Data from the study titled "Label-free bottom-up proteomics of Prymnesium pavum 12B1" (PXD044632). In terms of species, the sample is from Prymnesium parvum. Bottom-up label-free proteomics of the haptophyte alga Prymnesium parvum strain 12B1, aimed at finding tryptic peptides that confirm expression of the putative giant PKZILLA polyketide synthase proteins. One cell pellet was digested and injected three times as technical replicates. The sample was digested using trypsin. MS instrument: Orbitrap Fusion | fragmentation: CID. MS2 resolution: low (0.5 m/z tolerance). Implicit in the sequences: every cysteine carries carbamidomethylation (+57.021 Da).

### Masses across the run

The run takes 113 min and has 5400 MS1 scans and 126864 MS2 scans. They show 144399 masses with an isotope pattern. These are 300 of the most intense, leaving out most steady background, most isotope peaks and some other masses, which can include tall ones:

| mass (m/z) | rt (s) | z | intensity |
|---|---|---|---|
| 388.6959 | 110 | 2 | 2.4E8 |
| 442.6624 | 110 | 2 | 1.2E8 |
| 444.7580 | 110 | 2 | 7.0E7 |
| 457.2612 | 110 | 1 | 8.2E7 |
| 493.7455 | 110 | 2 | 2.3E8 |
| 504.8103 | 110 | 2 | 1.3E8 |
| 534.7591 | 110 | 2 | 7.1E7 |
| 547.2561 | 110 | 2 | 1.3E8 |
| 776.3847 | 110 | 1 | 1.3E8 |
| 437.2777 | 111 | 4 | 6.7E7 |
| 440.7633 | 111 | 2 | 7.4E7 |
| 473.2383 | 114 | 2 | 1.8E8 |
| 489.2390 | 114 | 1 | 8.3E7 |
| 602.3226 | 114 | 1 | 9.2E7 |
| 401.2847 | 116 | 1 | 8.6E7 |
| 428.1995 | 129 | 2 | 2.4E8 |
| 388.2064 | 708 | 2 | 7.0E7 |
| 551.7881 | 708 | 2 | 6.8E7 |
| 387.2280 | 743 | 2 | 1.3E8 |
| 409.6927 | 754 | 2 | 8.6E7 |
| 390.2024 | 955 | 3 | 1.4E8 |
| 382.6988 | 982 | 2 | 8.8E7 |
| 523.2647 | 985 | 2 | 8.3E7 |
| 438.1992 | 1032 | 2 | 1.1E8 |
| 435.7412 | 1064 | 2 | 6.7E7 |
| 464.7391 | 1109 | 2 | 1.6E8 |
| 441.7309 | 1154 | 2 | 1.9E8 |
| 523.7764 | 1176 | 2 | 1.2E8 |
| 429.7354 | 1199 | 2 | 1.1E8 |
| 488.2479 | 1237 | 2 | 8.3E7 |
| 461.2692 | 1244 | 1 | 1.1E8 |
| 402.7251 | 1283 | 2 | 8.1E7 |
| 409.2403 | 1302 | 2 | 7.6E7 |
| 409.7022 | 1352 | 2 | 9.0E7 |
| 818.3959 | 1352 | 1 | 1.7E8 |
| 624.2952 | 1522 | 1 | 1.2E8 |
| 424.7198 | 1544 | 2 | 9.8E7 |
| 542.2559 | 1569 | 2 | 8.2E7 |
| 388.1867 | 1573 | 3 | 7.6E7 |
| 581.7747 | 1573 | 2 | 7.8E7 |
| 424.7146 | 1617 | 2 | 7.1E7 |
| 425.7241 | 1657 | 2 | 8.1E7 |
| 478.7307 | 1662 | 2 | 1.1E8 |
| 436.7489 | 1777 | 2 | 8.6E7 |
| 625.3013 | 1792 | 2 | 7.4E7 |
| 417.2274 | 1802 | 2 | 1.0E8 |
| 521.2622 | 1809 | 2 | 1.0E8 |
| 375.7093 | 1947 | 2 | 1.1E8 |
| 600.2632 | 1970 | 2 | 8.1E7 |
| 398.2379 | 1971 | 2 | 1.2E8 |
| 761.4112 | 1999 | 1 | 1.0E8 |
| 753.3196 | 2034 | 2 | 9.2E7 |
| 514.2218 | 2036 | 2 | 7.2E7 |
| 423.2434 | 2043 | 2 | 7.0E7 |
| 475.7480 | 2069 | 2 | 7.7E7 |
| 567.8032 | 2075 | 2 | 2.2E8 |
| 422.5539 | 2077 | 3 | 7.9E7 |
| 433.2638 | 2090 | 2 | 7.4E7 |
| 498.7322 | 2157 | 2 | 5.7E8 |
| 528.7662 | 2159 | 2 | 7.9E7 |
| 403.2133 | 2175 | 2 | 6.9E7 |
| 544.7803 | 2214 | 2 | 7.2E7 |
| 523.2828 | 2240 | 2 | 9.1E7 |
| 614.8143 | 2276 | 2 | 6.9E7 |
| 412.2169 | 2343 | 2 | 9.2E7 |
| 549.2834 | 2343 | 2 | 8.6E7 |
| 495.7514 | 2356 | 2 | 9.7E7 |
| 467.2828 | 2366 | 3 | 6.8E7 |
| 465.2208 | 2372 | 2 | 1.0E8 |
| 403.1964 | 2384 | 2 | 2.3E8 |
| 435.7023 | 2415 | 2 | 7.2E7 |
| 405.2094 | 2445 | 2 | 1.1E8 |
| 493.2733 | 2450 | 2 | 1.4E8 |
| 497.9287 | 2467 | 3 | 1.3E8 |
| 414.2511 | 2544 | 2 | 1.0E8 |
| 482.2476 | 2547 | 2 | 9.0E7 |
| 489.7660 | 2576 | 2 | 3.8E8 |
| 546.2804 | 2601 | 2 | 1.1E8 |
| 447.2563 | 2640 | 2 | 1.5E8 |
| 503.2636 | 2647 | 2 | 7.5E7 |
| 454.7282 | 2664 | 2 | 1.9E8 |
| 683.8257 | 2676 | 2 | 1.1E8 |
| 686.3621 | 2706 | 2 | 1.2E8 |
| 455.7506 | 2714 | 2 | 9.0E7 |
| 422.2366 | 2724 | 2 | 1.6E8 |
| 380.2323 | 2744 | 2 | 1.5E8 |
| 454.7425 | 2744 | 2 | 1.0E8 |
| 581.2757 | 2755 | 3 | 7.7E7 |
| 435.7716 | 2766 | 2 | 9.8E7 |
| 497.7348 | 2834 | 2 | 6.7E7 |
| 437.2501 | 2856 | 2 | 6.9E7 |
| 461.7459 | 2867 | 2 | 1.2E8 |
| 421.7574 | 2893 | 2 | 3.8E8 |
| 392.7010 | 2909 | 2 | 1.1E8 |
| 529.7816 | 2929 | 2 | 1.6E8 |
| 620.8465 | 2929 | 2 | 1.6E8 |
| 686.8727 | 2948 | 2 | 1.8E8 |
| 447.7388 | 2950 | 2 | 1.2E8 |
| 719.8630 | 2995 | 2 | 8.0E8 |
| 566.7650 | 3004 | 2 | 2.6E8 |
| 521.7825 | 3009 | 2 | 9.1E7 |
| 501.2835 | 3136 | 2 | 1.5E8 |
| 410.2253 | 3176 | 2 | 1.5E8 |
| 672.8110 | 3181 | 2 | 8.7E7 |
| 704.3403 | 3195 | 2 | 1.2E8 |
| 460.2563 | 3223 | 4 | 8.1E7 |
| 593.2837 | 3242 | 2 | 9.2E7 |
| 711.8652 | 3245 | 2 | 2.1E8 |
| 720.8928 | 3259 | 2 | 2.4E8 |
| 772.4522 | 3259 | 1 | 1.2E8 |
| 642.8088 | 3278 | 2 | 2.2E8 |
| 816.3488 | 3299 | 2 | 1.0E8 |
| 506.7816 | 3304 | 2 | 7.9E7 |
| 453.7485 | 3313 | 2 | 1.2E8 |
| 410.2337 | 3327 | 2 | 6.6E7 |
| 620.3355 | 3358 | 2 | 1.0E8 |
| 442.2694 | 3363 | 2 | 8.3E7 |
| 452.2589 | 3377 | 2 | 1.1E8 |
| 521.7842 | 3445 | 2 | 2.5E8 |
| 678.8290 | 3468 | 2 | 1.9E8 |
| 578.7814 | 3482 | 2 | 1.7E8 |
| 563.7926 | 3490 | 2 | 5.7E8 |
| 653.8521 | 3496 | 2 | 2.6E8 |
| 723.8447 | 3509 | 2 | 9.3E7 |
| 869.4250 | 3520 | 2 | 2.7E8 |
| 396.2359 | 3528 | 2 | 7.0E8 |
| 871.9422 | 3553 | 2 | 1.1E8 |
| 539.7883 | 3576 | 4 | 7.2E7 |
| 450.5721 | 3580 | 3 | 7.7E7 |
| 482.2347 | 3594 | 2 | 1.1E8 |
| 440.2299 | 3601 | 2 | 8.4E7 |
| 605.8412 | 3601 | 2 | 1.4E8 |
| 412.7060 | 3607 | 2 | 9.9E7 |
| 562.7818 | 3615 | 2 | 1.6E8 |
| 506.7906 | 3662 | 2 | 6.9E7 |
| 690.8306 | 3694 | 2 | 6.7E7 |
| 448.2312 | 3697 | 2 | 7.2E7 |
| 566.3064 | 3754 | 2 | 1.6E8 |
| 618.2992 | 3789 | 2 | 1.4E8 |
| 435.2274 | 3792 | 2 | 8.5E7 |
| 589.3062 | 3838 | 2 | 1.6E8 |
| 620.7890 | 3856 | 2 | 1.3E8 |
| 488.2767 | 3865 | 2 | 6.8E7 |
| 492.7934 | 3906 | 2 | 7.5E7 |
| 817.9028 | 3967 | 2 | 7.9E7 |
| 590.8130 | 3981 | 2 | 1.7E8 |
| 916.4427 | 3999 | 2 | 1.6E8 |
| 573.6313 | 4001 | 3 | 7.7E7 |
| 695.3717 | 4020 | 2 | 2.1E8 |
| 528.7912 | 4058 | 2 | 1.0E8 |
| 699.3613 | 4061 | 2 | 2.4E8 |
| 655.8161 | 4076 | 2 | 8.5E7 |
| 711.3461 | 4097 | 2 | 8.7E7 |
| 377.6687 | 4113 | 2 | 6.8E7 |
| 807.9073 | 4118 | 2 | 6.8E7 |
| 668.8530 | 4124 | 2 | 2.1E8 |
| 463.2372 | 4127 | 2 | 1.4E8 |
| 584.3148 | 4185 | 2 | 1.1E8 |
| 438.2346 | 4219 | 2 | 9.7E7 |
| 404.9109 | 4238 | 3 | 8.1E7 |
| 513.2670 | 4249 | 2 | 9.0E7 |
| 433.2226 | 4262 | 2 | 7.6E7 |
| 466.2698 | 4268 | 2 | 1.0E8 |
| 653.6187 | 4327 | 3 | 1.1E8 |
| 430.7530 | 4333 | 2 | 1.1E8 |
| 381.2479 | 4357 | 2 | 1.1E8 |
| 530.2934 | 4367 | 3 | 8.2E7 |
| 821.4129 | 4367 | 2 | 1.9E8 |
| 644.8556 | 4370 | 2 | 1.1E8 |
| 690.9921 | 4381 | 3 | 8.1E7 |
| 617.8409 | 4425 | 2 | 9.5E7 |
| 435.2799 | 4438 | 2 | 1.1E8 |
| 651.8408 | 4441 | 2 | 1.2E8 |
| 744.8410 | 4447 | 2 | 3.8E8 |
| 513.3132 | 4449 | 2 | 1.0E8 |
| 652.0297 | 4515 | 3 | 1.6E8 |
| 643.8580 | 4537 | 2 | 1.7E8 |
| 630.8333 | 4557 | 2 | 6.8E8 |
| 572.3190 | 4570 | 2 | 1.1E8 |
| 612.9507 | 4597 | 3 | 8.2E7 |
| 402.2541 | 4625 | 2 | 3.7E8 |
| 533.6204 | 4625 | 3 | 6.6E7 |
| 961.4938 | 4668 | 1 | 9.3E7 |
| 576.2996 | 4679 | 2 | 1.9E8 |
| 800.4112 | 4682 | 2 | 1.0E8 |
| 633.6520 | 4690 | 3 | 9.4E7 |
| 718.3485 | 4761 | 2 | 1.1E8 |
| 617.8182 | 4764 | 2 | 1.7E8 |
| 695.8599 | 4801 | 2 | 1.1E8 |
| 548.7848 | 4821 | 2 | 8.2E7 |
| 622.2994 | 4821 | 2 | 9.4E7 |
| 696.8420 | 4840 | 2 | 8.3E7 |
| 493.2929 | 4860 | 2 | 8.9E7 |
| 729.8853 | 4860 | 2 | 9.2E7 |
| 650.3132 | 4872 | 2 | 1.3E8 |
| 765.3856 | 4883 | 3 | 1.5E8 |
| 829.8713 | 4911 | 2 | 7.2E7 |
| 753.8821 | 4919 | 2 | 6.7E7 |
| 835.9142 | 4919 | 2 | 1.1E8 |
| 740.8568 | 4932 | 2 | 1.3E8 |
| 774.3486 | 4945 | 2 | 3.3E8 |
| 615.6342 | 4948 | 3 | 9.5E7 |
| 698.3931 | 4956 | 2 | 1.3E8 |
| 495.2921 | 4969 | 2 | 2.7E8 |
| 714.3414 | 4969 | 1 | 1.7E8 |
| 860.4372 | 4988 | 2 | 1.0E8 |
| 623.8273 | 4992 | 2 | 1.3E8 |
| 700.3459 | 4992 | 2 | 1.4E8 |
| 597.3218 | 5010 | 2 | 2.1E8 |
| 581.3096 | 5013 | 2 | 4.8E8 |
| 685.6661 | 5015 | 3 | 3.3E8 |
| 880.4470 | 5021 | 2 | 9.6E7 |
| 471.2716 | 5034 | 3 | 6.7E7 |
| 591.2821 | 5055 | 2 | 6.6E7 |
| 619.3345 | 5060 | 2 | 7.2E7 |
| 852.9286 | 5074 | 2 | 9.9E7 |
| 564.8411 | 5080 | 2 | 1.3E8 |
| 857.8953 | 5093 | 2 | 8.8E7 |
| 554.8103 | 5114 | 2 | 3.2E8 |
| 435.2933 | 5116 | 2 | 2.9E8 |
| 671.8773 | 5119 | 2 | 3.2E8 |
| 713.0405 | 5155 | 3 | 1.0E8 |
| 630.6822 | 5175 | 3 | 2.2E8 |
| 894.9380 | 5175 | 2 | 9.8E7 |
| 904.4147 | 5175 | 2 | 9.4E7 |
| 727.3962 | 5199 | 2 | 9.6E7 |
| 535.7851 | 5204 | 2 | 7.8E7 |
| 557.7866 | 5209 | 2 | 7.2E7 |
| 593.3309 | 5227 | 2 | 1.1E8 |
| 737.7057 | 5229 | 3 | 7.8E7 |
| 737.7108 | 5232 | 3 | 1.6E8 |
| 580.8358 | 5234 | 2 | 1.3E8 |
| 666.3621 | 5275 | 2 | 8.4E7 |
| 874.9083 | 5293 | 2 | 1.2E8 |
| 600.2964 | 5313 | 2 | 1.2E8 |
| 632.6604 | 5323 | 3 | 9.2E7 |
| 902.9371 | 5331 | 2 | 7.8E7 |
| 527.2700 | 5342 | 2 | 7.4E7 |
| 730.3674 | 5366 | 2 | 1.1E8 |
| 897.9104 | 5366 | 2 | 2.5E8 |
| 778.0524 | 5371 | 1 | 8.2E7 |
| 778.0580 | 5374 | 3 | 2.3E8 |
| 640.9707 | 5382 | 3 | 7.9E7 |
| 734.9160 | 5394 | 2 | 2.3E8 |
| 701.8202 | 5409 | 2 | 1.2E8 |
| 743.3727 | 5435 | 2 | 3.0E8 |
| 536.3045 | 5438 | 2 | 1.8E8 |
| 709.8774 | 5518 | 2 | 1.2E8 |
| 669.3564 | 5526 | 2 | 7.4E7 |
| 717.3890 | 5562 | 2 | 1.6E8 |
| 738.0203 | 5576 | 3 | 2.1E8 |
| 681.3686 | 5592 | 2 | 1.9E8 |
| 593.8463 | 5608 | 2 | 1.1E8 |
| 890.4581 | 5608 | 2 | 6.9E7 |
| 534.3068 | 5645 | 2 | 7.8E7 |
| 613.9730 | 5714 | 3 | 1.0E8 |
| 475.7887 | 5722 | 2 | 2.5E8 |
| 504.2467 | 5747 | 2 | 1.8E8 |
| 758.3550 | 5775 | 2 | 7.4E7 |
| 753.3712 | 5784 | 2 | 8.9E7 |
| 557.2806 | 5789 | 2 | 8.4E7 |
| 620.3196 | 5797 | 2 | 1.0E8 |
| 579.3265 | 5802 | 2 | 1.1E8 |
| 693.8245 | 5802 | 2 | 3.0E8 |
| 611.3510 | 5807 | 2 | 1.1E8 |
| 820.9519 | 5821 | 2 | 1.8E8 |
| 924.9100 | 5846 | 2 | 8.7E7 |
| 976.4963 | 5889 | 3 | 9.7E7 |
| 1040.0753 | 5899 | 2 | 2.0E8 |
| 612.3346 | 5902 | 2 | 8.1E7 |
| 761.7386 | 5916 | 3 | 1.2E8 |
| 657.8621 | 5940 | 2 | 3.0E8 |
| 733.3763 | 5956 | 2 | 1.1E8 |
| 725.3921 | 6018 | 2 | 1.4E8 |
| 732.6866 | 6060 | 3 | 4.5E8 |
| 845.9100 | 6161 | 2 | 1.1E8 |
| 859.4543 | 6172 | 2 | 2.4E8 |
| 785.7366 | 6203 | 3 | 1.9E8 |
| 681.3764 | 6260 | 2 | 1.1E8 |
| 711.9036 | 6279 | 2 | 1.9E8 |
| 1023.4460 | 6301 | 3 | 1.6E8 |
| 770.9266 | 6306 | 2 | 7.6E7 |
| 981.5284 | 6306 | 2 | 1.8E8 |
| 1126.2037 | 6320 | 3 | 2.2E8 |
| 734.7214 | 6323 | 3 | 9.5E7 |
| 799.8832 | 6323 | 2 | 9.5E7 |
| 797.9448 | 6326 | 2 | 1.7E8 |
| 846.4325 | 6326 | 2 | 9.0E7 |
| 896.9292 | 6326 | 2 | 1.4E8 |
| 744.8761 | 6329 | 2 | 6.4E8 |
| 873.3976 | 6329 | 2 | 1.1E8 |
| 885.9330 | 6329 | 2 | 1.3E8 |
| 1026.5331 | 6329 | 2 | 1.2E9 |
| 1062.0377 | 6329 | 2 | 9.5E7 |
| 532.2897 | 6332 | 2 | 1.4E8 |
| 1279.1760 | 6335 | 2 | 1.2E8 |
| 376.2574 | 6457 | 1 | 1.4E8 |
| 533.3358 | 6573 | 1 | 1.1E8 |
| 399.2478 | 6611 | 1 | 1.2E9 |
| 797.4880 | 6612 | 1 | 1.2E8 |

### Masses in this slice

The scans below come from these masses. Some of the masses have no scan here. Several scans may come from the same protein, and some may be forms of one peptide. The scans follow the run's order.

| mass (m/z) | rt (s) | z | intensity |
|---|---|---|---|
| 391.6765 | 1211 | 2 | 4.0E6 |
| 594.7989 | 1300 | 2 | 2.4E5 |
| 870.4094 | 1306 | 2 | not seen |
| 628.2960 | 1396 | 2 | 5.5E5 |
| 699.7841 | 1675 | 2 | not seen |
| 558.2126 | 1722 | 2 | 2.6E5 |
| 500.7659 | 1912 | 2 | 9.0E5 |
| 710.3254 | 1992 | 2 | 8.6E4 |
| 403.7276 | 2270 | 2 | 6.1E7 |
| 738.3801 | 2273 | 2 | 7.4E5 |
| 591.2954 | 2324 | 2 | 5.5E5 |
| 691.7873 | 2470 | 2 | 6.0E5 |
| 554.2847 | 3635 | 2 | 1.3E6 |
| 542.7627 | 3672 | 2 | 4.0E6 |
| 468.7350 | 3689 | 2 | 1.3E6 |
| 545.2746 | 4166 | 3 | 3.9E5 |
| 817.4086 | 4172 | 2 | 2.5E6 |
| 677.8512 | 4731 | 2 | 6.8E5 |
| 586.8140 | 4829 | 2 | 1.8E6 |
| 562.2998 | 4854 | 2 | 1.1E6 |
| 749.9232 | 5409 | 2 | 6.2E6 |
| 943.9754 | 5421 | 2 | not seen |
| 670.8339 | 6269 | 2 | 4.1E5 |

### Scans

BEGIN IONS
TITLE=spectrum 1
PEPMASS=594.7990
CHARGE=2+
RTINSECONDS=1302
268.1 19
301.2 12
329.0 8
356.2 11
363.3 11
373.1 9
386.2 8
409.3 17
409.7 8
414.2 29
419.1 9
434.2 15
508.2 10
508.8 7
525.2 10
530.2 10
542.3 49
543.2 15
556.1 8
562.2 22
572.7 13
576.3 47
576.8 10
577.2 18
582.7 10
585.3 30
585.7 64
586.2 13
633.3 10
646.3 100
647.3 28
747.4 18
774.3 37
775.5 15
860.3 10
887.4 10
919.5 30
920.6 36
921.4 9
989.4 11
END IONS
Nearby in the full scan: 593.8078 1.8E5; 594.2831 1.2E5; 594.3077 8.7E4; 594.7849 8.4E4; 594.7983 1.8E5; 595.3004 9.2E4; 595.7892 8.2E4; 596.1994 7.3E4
Sequences that fit: {"AQELNAQATSR": "high"}
Source protein: Replication factor A C-terminal domain-containing protein (AB1Y20_003523, A0AB34J519)
Fragment assignments:
363.3,y3
434.2,y4
562.2,y5
633.3,y6
747.4,y7
860.3,y8
989.4,y9
329.0,b3
556.1,b5
301.2,a3
414.2,a4
585.7,precursor-H2O²⁺

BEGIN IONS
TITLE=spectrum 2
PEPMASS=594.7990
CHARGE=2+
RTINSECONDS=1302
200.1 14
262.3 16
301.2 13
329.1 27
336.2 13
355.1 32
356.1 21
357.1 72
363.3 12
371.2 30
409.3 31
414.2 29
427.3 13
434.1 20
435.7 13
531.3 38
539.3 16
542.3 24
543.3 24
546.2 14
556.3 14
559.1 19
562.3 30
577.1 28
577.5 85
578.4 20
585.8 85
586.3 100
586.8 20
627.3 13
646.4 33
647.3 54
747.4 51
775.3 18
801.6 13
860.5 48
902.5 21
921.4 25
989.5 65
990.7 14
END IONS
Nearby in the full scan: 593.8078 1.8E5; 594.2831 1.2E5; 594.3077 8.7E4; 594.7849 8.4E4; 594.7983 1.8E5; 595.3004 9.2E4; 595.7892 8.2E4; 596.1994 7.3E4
Same precursor as scan 1 and at about the same time. Recurring here: that scan's b3, b5, y3, y4, y5, y7, y8 and y9.
Sequences that fit: {"AQELNAQATSR": "high"}
Source protein: Replication factor A C-terminal domain-containing protein (AB1Y20_003523, A0AB34J519)
Fragment assignments:
363.3,y3
434.1,y4
562.3,y5
747.4,y7
860.5,y8
989.5,y9
200.1,b2
329.1,b3
556.3,b5
627.3,b6
539.3,b5-NH3
301.2,a3
414.2,a4
586.3,precursor-H2O²⁺

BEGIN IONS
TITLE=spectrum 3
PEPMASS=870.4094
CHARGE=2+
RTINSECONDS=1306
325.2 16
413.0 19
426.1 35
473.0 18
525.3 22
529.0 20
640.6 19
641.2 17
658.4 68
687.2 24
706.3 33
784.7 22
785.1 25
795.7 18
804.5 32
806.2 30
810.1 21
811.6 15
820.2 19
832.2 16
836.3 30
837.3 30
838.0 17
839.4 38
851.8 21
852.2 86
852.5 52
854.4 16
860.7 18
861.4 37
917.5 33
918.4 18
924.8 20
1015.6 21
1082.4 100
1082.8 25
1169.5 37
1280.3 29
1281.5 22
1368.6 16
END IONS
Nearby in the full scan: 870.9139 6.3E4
Sequences that fit: {"AASAAAQSPPPEGEGSGGAK": "low"}
Source protein: Protein-serine/threonine phosphatase (AB1Y20_013578, A0AB34IIZ4), if the peptide is right
Fragment assignments:
1082.4,y12
1169.5,y13
1368.6,y15
658.4,b8
852.2,b10
641.2,b8-NH3
861.4,precursor-H2O²⁺

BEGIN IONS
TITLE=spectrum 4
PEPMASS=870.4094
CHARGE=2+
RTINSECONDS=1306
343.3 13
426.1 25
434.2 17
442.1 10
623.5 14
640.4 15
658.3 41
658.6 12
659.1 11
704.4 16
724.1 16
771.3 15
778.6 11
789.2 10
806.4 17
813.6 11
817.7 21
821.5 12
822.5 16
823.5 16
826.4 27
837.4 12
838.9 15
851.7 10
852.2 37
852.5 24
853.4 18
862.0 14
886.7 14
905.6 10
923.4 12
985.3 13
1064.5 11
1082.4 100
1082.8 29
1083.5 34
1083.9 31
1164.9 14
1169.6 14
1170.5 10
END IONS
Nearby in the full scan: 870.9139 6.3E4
Sequences that fit: {"AASAAAQSPPPEGEGSGGAK": "low"}
Source protein: Protein-serine/threonine phosphatase (AB1Y20_013578, A0AB34IIZ4), if the peptide is right
Fragment assignments:
985.3,y11
1082.4,y12
1169.6,y13
658.3,b8
852.2,b10
1064.5,y12-H2O
640.4,b8-H2O
1170.5,y13 isotope

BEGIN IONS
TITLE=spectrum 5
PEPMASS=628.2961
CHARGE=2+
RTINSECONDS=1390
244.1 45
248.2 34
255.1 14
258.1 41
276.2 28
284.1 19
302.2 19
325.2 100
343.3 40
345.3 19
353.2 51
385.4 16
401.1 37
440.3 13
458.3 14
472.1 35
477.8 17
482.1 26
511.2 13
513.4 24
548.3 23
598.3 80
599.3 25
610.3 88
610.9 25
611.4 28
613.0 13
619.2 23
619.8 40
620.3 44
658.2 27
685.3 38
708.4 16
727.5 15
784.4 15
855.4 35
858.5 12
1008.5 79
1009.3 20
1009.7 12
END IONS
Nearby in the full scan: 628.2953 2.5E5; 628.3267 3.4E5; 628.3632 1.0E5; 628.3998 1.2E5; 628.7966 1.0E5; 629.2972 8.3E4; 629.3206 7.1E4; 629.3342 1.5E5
Sequences that fit: {"EGAEAAEPPQTR": "fairly high"}
Source protein: Replication factor A C-terminal domain-containing protein (AB1Y20_003523, A0AB34J519)
Fragment assignments:
276.2,y2
598.3,y5
727.5,y6
258.1,b3
458.3,b5
658.2,b7
440.3,b5-H2O
511.2,b6-H2O
619.2,precursor-H2O²⁺
599.3,y5 isotope

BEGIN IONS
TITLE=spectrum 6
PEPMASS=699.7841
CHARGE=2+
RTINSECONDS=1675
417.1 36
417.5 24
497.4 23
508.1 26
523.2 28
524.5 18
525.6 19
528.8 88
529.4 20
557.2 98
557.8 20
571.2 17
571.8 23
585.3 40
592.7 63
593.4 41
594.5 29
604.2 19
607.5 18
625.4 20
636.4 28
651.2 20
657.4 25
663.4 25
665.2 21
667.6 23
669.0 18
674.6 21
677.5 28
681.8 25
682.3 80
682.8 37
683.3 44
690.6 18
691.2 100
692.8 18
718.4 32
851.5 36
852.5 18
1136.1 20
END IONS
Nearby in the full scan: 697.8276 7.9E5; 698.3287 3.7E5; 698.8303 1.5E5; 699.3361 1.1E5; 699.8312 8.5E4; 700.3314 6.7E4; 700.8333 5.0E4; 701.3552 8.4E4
Sequences that fit: {"NGM[Oxidation]NDDAAANYAR": "fairly high"}
Source protein: Uncharacterized protein (AB1Y20_015276, A0AB34K085)
Fragment assignments:
523.2,y4
665.2,y6
851.5,y8
663.4,b6
691.2,precursor-H2O²⁺
852.5,y8 isotope

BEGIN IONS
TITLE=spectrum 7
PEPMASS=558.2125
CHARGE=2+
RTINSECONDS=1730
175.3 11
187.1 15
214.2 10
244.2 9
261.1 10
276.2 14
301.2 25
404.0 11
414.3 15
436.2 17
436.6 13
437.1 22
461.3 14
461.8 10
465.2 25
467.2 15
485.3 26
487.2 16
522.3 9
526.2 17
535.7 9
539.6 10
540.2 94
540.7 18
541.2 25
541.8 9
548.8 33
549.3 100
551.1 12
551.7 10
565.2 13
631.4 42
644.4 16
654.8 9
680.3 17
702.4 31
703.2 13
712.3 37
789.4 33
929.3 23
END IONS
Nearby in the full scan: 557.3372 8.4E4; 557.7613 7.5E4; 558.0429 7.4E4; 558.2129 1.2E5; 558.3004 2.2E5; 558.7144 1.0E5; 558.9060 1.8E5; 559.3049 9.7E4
Sequences that fit: {"GEGCFECTR": "high"}
Source protein: Phosphoribosyl-AMP cyclohydrolase domain-containing protein (AB1Y20_014438, A0AB34IEB8)
Fragment assignments:
276.2,y2
436.2,y3
565.2,y4
712.3,y5
436.6,y6²⁺
929.3,y7
465.2,y7²⁺
187.1,b2
244.2,b3
404.0,b4
551.1,b5
680.3,b6
549.3,precursor-H2O²⁺

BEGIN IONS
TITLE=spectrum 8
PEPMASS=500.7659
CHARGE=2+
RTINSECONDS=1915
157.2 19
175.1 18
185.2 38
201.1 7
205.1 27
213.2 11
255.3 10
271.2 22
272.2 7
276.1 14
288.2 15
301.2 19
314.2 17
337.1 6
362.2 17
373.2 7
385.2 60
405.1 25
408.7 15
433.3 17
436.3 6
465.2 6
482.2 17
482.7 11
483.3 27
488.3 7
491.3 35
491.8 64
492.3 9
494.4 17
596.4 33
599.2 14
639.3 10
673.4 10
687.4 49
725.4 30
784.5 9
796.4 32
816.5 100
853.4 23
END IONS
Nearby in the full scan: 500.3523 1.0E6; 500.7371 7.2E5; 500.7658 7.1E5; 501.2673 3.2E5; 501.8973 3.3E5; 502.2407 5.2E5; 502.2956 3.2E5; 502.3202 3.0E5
Sequences that fit: {"ALEGETVGPK": "fairly high"}
Source protein: LOV domain-containing protein (AB1Y20_019288, A0AB34JU29)
Fragment assignments:
301.2,y3
687.4,y7
816.5,y8
408.7,y8²⁺
465.2,y9²⁺
185.2,b2
314.2,b3
483.3,y5-H2O
482.2,b5-H2O
157.2,a2
491.8,precursor-H2O²⁺

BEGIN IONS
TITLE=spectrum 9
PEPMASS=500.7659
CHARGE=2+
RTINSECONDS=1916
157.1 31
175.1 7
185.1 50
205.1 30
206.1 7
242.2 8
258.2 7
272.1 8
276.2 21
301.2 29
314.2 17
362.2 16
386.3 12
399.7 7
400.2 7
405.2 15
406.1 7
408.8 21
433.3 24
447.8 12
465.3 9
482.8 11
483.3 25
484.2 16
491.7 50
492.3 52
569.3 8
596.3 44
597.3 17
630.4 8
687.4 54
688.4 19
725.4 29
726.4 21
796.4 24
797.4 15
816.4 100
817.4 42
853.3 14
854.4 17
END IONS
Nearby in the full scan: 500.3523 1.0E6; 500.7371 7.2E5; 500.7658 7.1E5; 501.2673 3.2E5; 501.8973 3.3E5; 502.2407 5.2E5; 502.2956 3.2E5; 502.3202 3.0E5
Same precursor as scan 8 and at about the same time. Recurring here: that scan's b2, b3, y3, y7, y8, y8²⁺ and y9²⁺.
Sequences that fit: {"ALEGETVGPK": "high"}
Source protein: LOV domain-containing protein (AB1Y20_019288, A0AB34JU29)
Fragment assignments:
301.2,y3
400.2,y4
630.4,y6
687.4,y7
816.4,y8
408.8,y8²⁺
465.3,y9²⁺
185.1,b2
314.2,b3
854.4,b9
483.3,y5-H2O
399.7,y8-H2O²⁺
157.1,a2
491.7,precursor-H2O²⁺
688.4,y7 isotope
817.4,y8 isotope

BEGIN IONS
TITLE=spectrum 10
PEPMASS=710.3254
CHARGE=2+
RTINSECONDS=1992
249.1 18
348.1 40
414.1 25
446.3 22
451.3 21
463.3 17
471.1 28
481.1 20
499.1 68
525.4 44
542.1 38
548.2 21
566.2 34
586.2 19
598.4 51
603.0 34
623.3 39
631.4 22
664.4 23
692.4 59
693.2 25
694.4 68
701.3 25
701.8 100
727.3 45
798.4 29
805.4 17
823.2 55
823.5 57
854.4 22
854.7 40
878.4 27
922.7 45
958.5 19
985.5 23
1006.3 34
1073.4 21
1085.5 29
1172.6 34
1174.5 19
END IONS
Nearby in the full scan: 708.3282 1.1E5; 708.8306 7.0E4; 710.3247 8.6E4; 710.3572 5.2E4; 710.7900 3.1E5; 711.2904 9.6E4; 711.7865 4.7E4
Sequences that fit: {"FSESDPSQQPAAR": "fairly high"}
Source protein: HEAT repeat-containing protein 1 (AB1Y20_008662, A0AB34IS63)
Fragment assignments:
414.1,y4
542.1,y5
854.7,y8
451.3,b4
566.2,b5
878.4,b8
1006.3,b9
1174.5,b11
548.2,b5-H2O
1085.5,b10-H2O
701.3,precursor-H2O²⁺

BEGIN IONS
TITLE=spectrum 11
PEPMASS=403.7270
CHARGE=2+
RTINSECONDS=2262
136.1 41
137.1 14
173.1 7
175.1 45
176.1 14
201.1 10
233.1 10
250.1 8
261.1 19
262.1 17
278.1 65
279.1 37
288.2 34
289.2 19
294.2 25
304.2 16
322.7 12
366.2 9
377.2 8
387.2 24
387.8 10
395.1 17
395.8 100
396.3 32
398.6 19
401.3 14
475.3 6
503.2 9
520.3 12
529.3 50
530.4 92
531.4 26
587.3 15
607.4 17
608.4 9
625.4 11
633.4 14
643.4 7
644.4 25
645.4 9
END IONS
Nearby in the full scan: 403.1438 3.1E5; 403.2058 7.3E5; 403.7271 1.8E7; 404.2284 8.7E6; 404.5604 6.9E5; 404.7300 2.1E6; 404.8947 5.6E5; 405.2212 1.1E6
Sequences that fit: not identified

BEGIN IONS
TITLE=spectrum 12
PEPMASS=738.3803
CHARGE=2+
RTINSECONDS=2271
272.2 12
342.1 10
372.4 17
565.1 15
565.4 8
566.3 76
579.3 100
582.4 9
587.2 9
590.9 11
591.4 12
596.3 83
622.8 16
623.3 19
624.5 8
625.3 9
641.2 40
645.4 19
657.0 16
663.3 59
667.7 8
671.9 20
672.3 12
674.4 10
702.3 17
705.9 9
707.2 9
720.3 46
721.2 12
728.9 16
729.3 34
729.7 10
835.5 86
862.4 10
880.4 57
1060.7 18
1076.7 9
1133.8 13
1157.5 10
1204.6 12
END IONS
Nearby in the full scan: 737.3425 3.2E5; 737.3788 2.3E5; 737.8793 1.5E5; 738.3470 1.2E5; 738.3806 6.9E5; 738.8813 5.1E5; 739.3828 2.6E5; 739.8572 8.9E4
Sequences that fit: {"GSSSPPQPAAPVQPR": "high"}
Source protein: Phosphoribosyl-AMP cyclohydrolase domain-containing protein (AB1Y20_014438, A0AB34IEB8)
Fragment assignments:
272.2,y2
596.3,y5
835.5,y8
1060.7,y10
1157.5,y11
622.8,y12²⁺
641.2,b7
880.4,b10
1076.7,b12
1204.6,b13
623.3,b7-H2O
720.3,b8-H2O
862.4,b10-H2O
579.3,y11²⁺ or y5-NH3
729.3,precursor-H2O²⁺
624.5,b7-H2O isotope
721.2,b8-H2O isotope

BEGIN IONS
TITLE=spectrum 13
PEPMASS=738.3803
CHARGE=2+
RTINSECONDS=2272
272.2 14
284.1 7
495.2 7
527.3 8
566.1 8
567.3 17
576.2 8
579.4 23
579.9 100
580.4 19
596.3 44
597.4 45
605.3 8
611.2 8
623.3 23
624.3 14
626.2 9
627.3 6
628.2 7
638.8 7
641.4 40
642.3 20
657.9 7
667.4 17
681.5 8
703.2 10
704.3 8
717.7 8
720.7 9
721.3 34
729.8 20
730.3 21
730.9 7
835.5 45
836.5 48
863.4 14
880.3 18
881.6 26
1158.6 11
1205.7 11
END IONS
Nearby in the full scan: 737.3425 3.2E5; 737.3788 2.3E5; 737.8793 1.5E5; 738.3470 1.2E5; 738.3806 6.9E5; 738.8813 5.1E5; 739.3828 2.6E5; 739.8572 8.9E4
The same precursor as scan 12 and at about the same time. Recurring here: scan 12's b7, b10, y2, y5 and y8.
Sequences that fit: {"GSSSPPQPAAPVQPR": "fairly high"}
Source protein: Phosphoribosyl-AMP cyclohydrolase domain-containing protein (AB1Y20_014438, A0AB34IEB8)
Fragment assignments:
272.2,y2
596.3,y5
667.4,y6
835.5,y8
641.4,b7
880.3,b10
495.2,b6-H2O
721.3,b8-NH3
863.4,b10-NH3
579.4,y5-NH3 or y11²⁺
623.3,b7-H2O or y12²⁺
730.3,precursor-NH3²⁺
642.3,b7 isotope

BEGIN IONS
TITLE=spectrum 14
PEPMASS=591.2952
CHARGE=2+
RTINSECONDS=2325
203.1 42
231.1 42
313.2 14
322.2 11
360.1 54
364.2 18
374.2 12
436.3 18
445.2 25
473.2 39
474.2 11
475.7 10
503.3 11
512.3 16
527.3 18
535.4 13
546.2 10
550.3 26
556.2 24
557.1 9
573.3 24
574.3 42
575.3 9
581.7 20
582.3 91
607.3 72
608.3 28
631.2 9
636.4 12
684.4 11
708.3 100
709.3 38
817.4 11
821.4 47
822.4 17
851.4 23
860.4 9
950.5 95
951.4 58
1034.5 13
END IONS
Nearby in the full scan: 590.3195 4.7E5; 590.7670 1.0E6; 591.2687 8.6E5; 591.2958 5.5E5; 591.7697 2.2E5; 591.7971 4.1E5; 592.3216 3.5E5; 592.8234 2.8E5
Sequences that fit: {"SATASQTVNFR": "high"}
Source protein: Laccase (AB1Y20_003443, A0AB34JD17)
Fragment assignments:
322.2,y2
436.3,y3
535.4,y4
636.4,y5
851.4,y7
512.3,y9²⁺
546.2,b6
860.4,b9
313.2,b4-H2O
582.3,precursor-H2O²⁺

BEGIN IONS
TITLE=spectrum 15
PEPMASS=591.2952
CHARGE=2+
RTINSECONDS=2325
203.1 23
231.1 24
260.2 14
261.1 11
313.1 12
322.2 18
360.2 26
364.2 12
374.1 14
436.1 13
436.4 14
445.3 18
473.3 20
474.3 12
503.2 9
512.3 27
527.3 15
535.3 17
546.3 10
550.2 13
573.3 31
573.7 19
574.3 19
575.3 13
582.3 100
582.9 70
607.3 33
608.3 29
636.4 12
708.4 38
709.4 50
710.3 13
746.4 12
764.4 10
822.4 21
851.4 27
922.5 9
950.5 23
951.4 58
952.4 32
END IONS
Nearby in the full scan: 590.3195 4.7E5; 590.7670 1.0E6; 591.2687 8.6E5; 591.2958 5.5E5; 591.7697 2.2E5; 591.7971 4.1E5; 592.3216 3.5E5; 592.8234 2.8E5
The same precursor as scan 14 and at about the same time. Shared peaks include that scan's b6, y2, y3, y4, y5, y7 and y9²⁺.
Sequences that fit: {"SATASQTVNFR": "high"}
Source protein: Laccase (AB1Y20_003443, A0AB34JD17)
Fragment assignments:
322.2,y2
436.4,y3
535.3,y4
636.4,y5
764.4,y6
851.4,y7
922.5,y8
512.3,y9²⁺
260.2,b3
546.3,b6
746.4,b8
313.1,b4-H2O
582.3,precursor-H2O²⁺

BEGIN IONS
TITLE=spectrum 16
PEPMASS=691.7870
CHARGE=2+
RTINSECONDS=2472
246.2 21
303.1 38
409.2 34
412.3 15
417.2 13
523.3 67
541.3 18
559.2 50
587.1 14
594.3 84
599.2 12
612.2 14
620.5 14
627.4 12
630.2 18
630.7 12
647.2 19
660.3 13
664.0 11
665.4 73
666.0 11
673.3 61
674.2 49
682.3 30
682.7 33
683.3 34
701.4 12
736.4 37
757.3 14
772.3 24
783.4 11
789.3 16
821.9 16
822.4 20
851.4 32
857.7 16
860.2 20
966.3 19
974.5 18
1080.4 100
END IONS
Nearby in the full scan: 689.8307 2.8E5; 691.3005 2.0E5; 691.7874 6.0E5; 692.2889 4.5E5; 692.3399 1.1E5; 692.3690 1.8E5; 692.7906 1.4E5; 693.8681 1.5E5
Relative to scan 6, this peptide measures about 15.99 Da lighter. Recurring here: scan 6's y4, y6 and y8. Shifted by that mass: that scan's b6 to 647.2.
Sequences that fit: {"NGMNDDAAANYAR": "high"}
Source protein: Uncharacterized protein (AB1Y20_015276, A0AB34K085)
Fragment assignments:
246.2,y2
409.2,y3
523.3,y4
594.3,y5
665.4,y6
736.4,y7
851.4,y8
966.3,y9
1080.4,y10
303.1,b3
417.2,b4
647.2,b6
789.3,b8
860.2,b9
974.5,b10
630.2,b6-NH3
772.3,b8-NH3
682.7,precursor-H2O²⁺

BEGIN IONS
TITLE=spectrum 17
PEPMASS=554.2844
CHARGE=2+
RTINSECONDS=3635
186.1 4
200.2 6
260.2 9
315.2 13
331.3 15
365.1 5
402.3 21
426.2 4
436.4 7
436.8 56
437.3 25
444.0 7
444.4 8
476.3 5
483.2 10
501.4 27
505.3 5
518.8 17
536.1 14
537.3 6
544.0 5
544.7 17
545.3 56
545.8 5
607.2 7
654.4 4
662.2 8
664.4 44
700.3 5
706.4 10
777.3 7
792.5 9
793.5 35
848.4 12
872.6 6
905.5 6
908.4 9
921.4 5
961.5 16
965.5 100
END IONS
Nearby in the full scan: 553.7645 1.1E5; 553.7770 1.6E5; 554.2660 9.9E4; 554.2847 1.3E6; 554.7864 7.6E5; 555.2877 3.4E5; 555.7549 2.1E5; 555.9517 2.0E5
Sequences that fit: {"AAGDEYVAALK": "high"}
Source protein: CRAL-TRIO domain-containing protein (AB1Y20_014233, A0AB34IG82)
Fragment assignments:
260.2,y2
331.3,y3
402.3,y4
501.4,y5
664.4,y6
793.5,y7
908.4,y8
965.5,y9
483.2,y9²⁺
518.8,y10²⁺
200.2,b3
315.2,b4
607.2,b6
706.4,b7
777.3,b8
848.4,b9
961.5,b10
426.2,b5-H2O
545.3,precursor-H2O²⁺

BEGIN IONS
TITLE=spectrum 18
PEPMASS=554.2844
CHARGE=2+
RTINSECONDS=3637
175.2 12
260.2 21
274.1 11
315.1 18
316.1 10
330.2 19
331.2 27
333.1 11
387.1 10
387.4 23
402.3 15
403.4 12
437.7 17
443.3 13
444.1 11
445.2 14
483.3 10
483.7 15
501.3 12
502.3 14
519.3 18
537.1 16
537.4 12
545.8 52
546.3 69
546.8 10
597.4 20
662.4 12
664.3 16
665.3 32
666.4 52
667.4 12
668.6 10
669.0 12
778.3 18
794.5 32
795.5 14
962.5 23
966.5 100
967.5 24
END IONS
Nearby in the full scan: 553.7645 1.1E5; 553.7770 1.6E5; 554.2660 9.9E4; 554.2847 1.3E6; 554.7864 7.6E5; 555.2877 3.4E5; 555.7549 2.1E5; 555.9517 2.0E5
The same precursor as scan 17 and at about the same time. Shared peaks include that scan's b4, y2, y3, y4, y5 and y6.
Sequences that fit: {"AAGDEYVAALK": "high"}
Source protein: CRAL-TRIO domain-containing protein (AB1Y20_014233, A0AB34IG82)
Fragment assignments:
260.2,y2
331.2,y3
402.3,y4
501.3,y5
664.3,y6
315.1,b4
483.3,y9²⁺ or y5-H2O
546.3,precursor-NH3²⁺

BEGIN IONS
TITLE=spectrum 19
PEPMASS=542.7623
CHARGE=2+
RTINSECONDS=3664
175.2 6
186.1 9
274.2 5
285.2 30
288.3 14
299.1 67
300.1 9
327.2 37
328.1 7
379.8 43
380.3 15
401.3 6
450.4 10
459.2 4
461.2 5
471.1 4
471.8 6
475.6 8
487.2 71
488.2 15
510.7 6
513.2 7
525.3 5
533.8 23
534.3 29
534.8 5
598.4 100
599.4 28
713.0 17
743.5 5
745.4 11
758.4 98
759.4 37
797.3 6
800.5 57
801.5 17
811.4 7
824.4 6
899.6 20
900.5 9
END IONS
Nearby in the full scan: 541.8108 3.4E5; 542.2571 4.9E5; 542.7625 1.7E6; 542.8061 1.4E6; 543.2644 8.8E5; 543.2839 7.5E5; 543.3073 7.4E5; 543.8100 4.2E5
Sequences that fit: no reliable match

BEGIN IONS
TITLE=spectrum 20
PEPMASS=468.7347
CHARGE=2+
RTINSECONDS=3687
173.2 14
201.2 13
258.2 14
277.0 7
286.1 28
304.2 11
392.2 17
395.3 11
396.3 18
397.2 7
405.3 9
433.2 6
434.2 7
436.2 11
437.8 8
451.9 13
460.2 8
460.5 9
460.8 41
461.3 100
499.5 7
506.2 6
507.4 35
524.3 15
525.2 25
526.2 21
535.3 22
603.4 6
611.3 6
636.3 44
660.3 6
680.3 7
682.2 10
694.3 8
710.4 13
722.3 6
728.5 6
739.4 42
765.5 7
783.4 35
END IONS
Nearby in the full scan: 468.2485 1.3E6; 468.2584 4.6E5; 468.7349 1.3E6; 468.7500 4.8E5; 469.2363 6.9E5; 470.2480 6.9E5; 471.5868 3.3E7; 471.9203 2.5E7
Sequences that fit: unidentified

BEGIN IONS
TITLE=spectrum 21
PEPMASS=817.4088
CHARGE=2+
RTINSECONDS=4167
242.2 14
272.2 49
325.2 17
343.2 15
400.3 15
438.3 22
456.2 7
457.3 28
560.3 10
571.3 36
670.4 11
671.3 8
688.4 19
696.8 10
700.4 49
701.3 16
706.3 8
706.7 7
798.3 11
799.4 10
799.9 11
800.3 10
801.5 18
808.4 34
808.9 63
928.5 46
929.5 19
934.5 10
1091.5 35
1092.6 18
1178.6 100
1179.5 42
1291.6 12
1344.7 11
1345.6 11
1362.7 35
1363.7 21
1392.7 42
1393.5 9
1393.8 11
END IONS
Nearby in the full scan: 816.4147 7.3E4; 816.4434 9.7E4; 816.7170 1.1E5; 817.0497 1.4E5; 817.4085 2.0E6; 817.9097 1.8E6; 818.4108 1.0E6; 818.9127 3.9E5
Sequences that fit: {"LQTISYIDENGQPR": "high"}
Source protein: Nudix hydrolase domain-containing protein (AB1Y20_016971, A0AB34IA50)
Fragment assignments:
272.2,y2
400.3,y3
457.3,y4
571.3,y5
700.4,y6
928.5,y8
1091.5,y9
1178.6,y10
1291.6,y11
1392.7,y12
696.8,y12²⁺
242.2,b2
343.2,b3
706.3,b6
934.5,b8
1362.7,b12
798.3,y7-NH3
325.2,b3-H2O
438.3,b4-H2O
688.4,b6-H2O
801.5,b7-H2O
1344.7,b12-H2O
1345.6,b12-NH3
808.4,precursor-H2O²⁺
701.3,y6 isotope
929.5,y8 isotope
1092.6,y9 isotope
1179.5,y10 isotope
1363.7,b12 isotope

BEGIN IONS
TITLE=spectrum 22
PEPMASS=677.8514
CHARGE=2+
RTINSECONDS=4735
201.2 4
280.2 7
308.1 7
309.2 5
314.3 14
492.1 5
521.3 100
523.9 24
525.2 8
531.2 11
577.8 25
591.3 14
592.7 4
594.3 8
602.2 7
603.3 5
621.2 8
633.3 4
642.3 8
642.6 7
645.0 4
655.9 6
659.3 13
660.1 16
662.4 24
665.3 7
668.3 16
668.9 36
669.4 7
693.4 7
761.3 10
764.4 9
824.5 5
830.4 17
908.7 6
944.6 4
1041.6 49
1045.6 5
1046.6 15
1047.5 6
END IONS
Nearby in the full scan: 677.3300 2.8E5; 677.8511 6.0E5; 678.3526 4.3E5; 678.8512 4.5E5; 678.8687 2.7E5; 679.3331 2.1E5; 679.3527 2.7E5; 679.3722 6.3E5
Sequences that fit: {"SLLPNPMAPASEK": "high"}
Source protein: CRAL-TRIO domain-containing protein (AB1Y20_014233, A0AB34IG82)
Fragment assignments:
531.2,y5
602.2,y6
830.4,y8
944.6,y9
1041.6,y10
521.3,y10²⁺
577.8,y11²⁺
201.2,b2
314.3,b3
525.2,b5
824.5,b8
668.9,precursor-H2O²⁺

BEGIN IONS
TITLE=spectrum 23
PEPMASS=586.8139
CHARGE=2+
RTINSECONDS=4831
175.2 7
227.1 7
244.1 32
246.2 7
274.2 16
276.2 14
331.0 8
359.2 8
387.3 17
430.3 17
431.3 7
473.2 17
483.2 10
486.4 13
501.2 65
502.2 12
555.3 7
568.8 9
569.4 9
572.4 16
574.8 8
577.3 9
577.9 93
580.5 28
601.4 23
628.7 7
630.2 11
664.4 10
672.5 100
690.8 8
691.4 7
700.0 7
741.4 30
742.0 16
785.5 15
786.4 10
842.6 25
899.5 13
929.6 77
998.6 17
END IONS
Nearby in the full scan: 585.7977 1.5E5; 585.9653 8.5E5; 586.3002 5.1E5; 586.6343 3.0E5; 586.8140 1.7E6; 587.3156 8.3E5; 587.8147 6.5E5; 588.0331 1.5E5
Sequences that fit: {"DQSGIADVLVR": "high"}
Source protein: Plastid lipid-associated protein/fibrillin conserved domain-containing protein (AB1Y20_010951, A0AB34ISY6)
Fragment assignments:
175.2,y1
274.2,y2
387.3,y3
486.4,y4
601.4,y5
672.5,y6
785.5,y7
842.6,y8
929.6,y9
244.1,b2
331.0,b3
501.2,b5
572.4,b6
899.5,b9
998.6,b10
227.1,b2-NH3
483.2,b5-H2O
555.3,b6-NH3
577.9,precursor-H2O²⁺
502.2,b5 isotope

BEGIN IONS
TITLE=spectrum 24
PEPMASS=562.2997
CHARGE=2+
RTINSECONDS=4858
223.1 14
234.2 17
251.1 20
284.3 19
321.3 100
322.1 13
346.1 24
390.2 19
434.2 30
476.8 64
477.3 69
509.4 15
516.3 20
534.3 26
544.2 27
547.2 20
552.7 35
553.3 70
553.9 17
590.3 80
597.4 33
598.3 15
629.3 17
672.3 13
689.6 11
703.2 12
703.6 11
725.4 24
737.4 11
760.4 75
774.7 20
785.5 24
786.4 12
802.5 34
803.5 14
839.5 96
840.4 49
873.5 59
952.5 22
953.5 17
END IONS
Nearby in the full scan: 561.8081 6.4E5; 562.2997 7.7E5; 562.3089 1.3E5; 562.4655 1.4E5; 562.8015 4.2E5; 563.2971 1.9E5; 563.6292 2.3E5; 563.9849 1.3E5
Sequences that fit: {"YSIGLLSDAGK": "high"}
Source protein: LOV domain-containing protein (AB1Y20_019288, A0AB34JU29)
Fragment assignments:
390.2,y4
477.3,y5
590.3,y6
703.6,y7
760.4,y8
873.5,y9
251.1,b2
534.3,b5
346.1,b3-H2O
516.3,b5-H2O
629.3,b6-H2O
223.1,a2
553.3,precursor-H2O²⁺

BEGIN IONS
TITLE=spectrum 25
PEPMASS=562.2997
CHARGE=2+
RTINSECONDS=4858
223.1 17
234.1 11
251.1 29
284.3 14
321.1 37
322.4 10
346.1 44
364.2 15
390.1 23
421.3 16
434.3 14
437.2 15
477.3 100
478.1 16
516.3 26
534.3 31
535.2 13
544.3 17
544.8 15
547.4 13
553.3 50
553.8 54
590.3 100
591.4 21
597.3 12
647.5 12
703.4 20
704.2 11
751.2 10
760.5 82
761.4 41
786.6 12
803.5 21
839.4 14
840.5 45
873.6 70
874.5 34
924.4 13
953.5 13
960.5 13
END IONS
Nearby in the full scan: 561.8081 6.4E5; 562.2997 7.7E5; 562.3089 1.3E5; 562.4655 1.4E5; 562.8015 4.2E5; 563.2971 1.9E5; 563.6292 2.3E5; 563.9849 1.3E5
Same precursor as scan 24 and at about the same time. Recurring here: that scan's b2, b5, y4, y5, y6, y7, y8 and y9.
Sequences that fit: {"YSIGLLSDAGK": "high"}
Source protein: LOV domain-containing protein (AB1Y20_019288, A0AB34JU29)
Fragment assignments:
390.1,y4
477.3,y5
590.3,y6
703.4,y7
760.5,y8
873.6,y9
437.2,y9²⁺
960.5,y10
251.1,b2
364.2,b3
421.3,b4
534.3,b5
647.5,b6
234.1,b2-NH3
516.3,b5-H2O
223.1,a2
553.3,precursor-H2O²⁺
478.1,y5 isotope
535.2,b5 isotope
591.4,y6 isotope
704.2,y7 isotope
761.4,y8 isotope
874.5,y9 isotope

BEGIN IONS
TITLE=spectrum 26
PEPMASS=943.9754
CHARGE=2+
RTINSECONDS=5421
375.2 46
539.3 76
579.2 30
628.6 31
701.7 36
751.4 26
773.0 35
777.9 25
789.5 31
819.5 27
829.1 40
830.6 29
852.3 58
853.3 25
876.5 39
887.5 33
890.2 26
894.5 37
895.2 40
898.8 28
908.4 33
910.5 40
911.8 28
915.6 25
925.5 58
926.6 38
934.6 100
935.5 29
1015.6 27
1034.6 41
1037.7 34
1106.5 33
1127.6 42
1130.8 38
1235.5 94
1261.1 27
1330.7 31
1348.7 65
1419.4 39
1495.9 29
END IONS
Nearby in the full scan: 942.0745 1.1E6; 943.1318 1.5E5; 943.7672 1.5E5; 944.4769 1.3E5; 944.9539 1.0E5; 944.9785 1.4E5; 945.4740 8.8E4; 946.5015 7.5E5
Sequences that fit: {"IPEQALEETEMIQVTR": "high"}
Source protein: Nudix hydrolase domain-containing protein (AB1Y20_016971, A0AB34IA50)
Fragment assignments:
375.2,y3
876.5,y7
1106.5,y9
1235.5,y10
1348.7,y11
887.5,y15²⁺
539.3,b5
910.5,b8
1495.9,b13-NH3

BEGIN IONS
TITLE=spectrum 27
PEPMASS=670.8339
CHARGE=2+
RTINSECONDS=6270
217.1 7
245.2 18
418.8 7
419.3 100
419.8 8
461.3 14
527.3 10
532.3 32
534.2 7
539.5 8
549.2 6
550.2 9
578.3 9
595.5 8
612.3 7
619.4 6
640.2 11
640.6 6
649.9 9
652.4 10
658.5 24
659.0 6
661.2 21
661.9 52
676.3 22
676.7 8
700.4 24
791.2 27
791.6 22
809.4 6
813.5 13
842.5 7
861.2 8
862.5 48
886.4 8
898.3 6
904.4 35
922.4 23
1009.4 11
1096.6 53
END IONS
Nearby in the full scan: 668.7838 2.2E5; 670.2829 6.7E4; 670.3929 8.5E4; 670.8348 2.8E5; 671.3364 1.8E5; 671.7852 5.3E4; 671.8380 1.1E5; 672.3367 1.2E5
Sequences that fit: {"MLSFADGSLPFR": "high"}
Source protein: Protein-serine/threonine phosphatase (AB1Y20_013578, A0AB34IIZ4)
Fragment assignments:
419.3,y3
532.3,y4
619.4,y5
676.3,y6
791.6,y7
862.5,y8
1009.4,y9
1096.6,y10
245.2,b2
550.2,b5
809.4,b8
922.4,b9
658.5,y6-H2O
461.3,b4-H2O
904.4,b9-H2O
217.1,a2
661.9,precursor-H2O²⁺

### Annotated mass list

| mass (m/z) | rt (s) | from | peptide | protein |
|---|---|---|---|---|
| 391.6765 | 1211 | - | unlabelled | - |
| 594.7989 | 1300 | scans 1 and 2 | AQELNAQATSR | Replication factor A C-terminal domain-containing protein (A0AB34J519) |
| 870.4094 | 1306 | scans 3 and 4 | AASAAAQSPPPEGEGSGGAK (uncertain) | Protein-serine/threonine phosphatase (A0AB34IIZ4), if the peptide is right |
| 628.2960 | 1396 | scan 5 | EGAEAAEPPQTR | Replication factor A C-terminal domain-containing protein (A0AB34J519) |
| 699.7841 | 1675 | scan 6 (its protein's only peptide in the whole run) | NGM[Oxidation]NDDAAANYAR | Uncharacterized protein (A0AB34K085) (rests on one peptide) |
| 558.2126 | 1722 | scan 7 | GEGCFECTR | Phosphoribosyl-AMP cyclohydrolase domain-containing protein (A0AB34IEB8) |
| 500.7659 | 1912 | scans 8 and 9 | ALEGETVGPK | LOV domain-containing protein (A0AB34JU29) |
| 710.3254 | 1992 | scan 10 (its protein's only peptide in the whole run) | FSESDPSQQPAAR | HEAT repeat-containing protein 1 (A0AB34IS63) (rests on one peptide) |
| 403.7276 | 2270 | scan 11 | unlabelled | - |
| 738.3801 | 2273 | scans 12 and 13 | GSSSPPQPAAPVQPR | Phosphoribosyl-AMP cyclohydrolase domain-containing protein (A0AB34IEB8) |
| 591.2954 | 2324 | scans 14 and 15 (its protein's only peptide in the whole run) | SATASQTVNFR | Laccase (A0AB34JD17) (rests on one peptide) |
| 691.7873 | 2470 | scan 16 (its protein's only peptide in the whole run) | NGMNDDAAANYAR | Uncharacterized protein (A0AB34K085) (rests on one peptide) |
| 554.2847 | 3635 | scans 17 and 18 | AAGDEYVAALK | CRAL-TRIO domain-containing protein (A0AB34IG82) |
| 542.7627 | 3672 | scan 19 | unlabelled | - |
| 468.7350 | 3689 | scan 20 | unlabelled | - |
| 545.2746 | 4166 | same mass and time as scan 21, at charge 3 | LQTISYIDENGQPR | Nudix hydrolase domain-containing protein (A0AB34IA50) |
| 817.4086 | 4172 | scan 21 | LQTISYIDENGQPR | Nudix hydrolase domain-containing protein (A0AB34IA50) |
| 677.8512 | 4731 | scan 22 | SLLPNPMAPASEK | CRAL-TRIO domain-containing protein (A0AB34IG82) |
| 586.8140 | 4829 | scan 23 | DQSGIADVLVR | Plastid lipid-associated protein/fibrillin conserved domain-containing protein (A0AB34ISY6) |
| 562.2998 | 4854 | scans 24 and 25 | YSIGLLSDAGK | LOV domain-containing protein (A0AB34JU29) |
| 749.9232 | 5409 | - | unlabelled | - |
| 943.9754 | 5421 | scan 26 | IPEQALEETEMIQVTR | Nudix hydrolase domain-containing protein (A0AB34IA50) |
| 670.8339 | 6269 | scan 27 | MLSFADGSLPFR | Protein-serine/threonine phosphatase (A0AB34IIZ4) |

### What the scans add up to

- Scans 1, 2 and 5: 2 peptides of Replication factor A C-terminal domain-containing protein (AB1Y20_003523, A0AB34J519). These scans cover residues 62-72 and 122-133 of its 313 residues.
- Scans 7, 12 and 13: 2 peptides of Phosphoribosyl-AMP cyclohydrolase domain-containing protein (AB1Y20_014438, A0AB34IEB8). These scans cover residues 130-138 and 459-473 of its 495 residues.
- Scans 8, 9, 24 and 25: 2 peptides of LOV domain-containing protein (AB1Y20_019288, A0AB34JU29). These scans cover residues 174-184 and 550-559 of its 8178 residues.
- Scans 17, 18 and 22: 2 peptides of CRAL-TRIO domain-containing protein (AB1Y20_014233, A0AB34IG82). These scans cover residues 449-459 and 592-604 of its 683 residues.
- Scans 21 and 26: 2 peptides of Nudix hydrolase domain-containing protein (AB1Y20_016971, A0AB34IA50). These scans cover residues 65-78 and 194-209 of its 254 residues.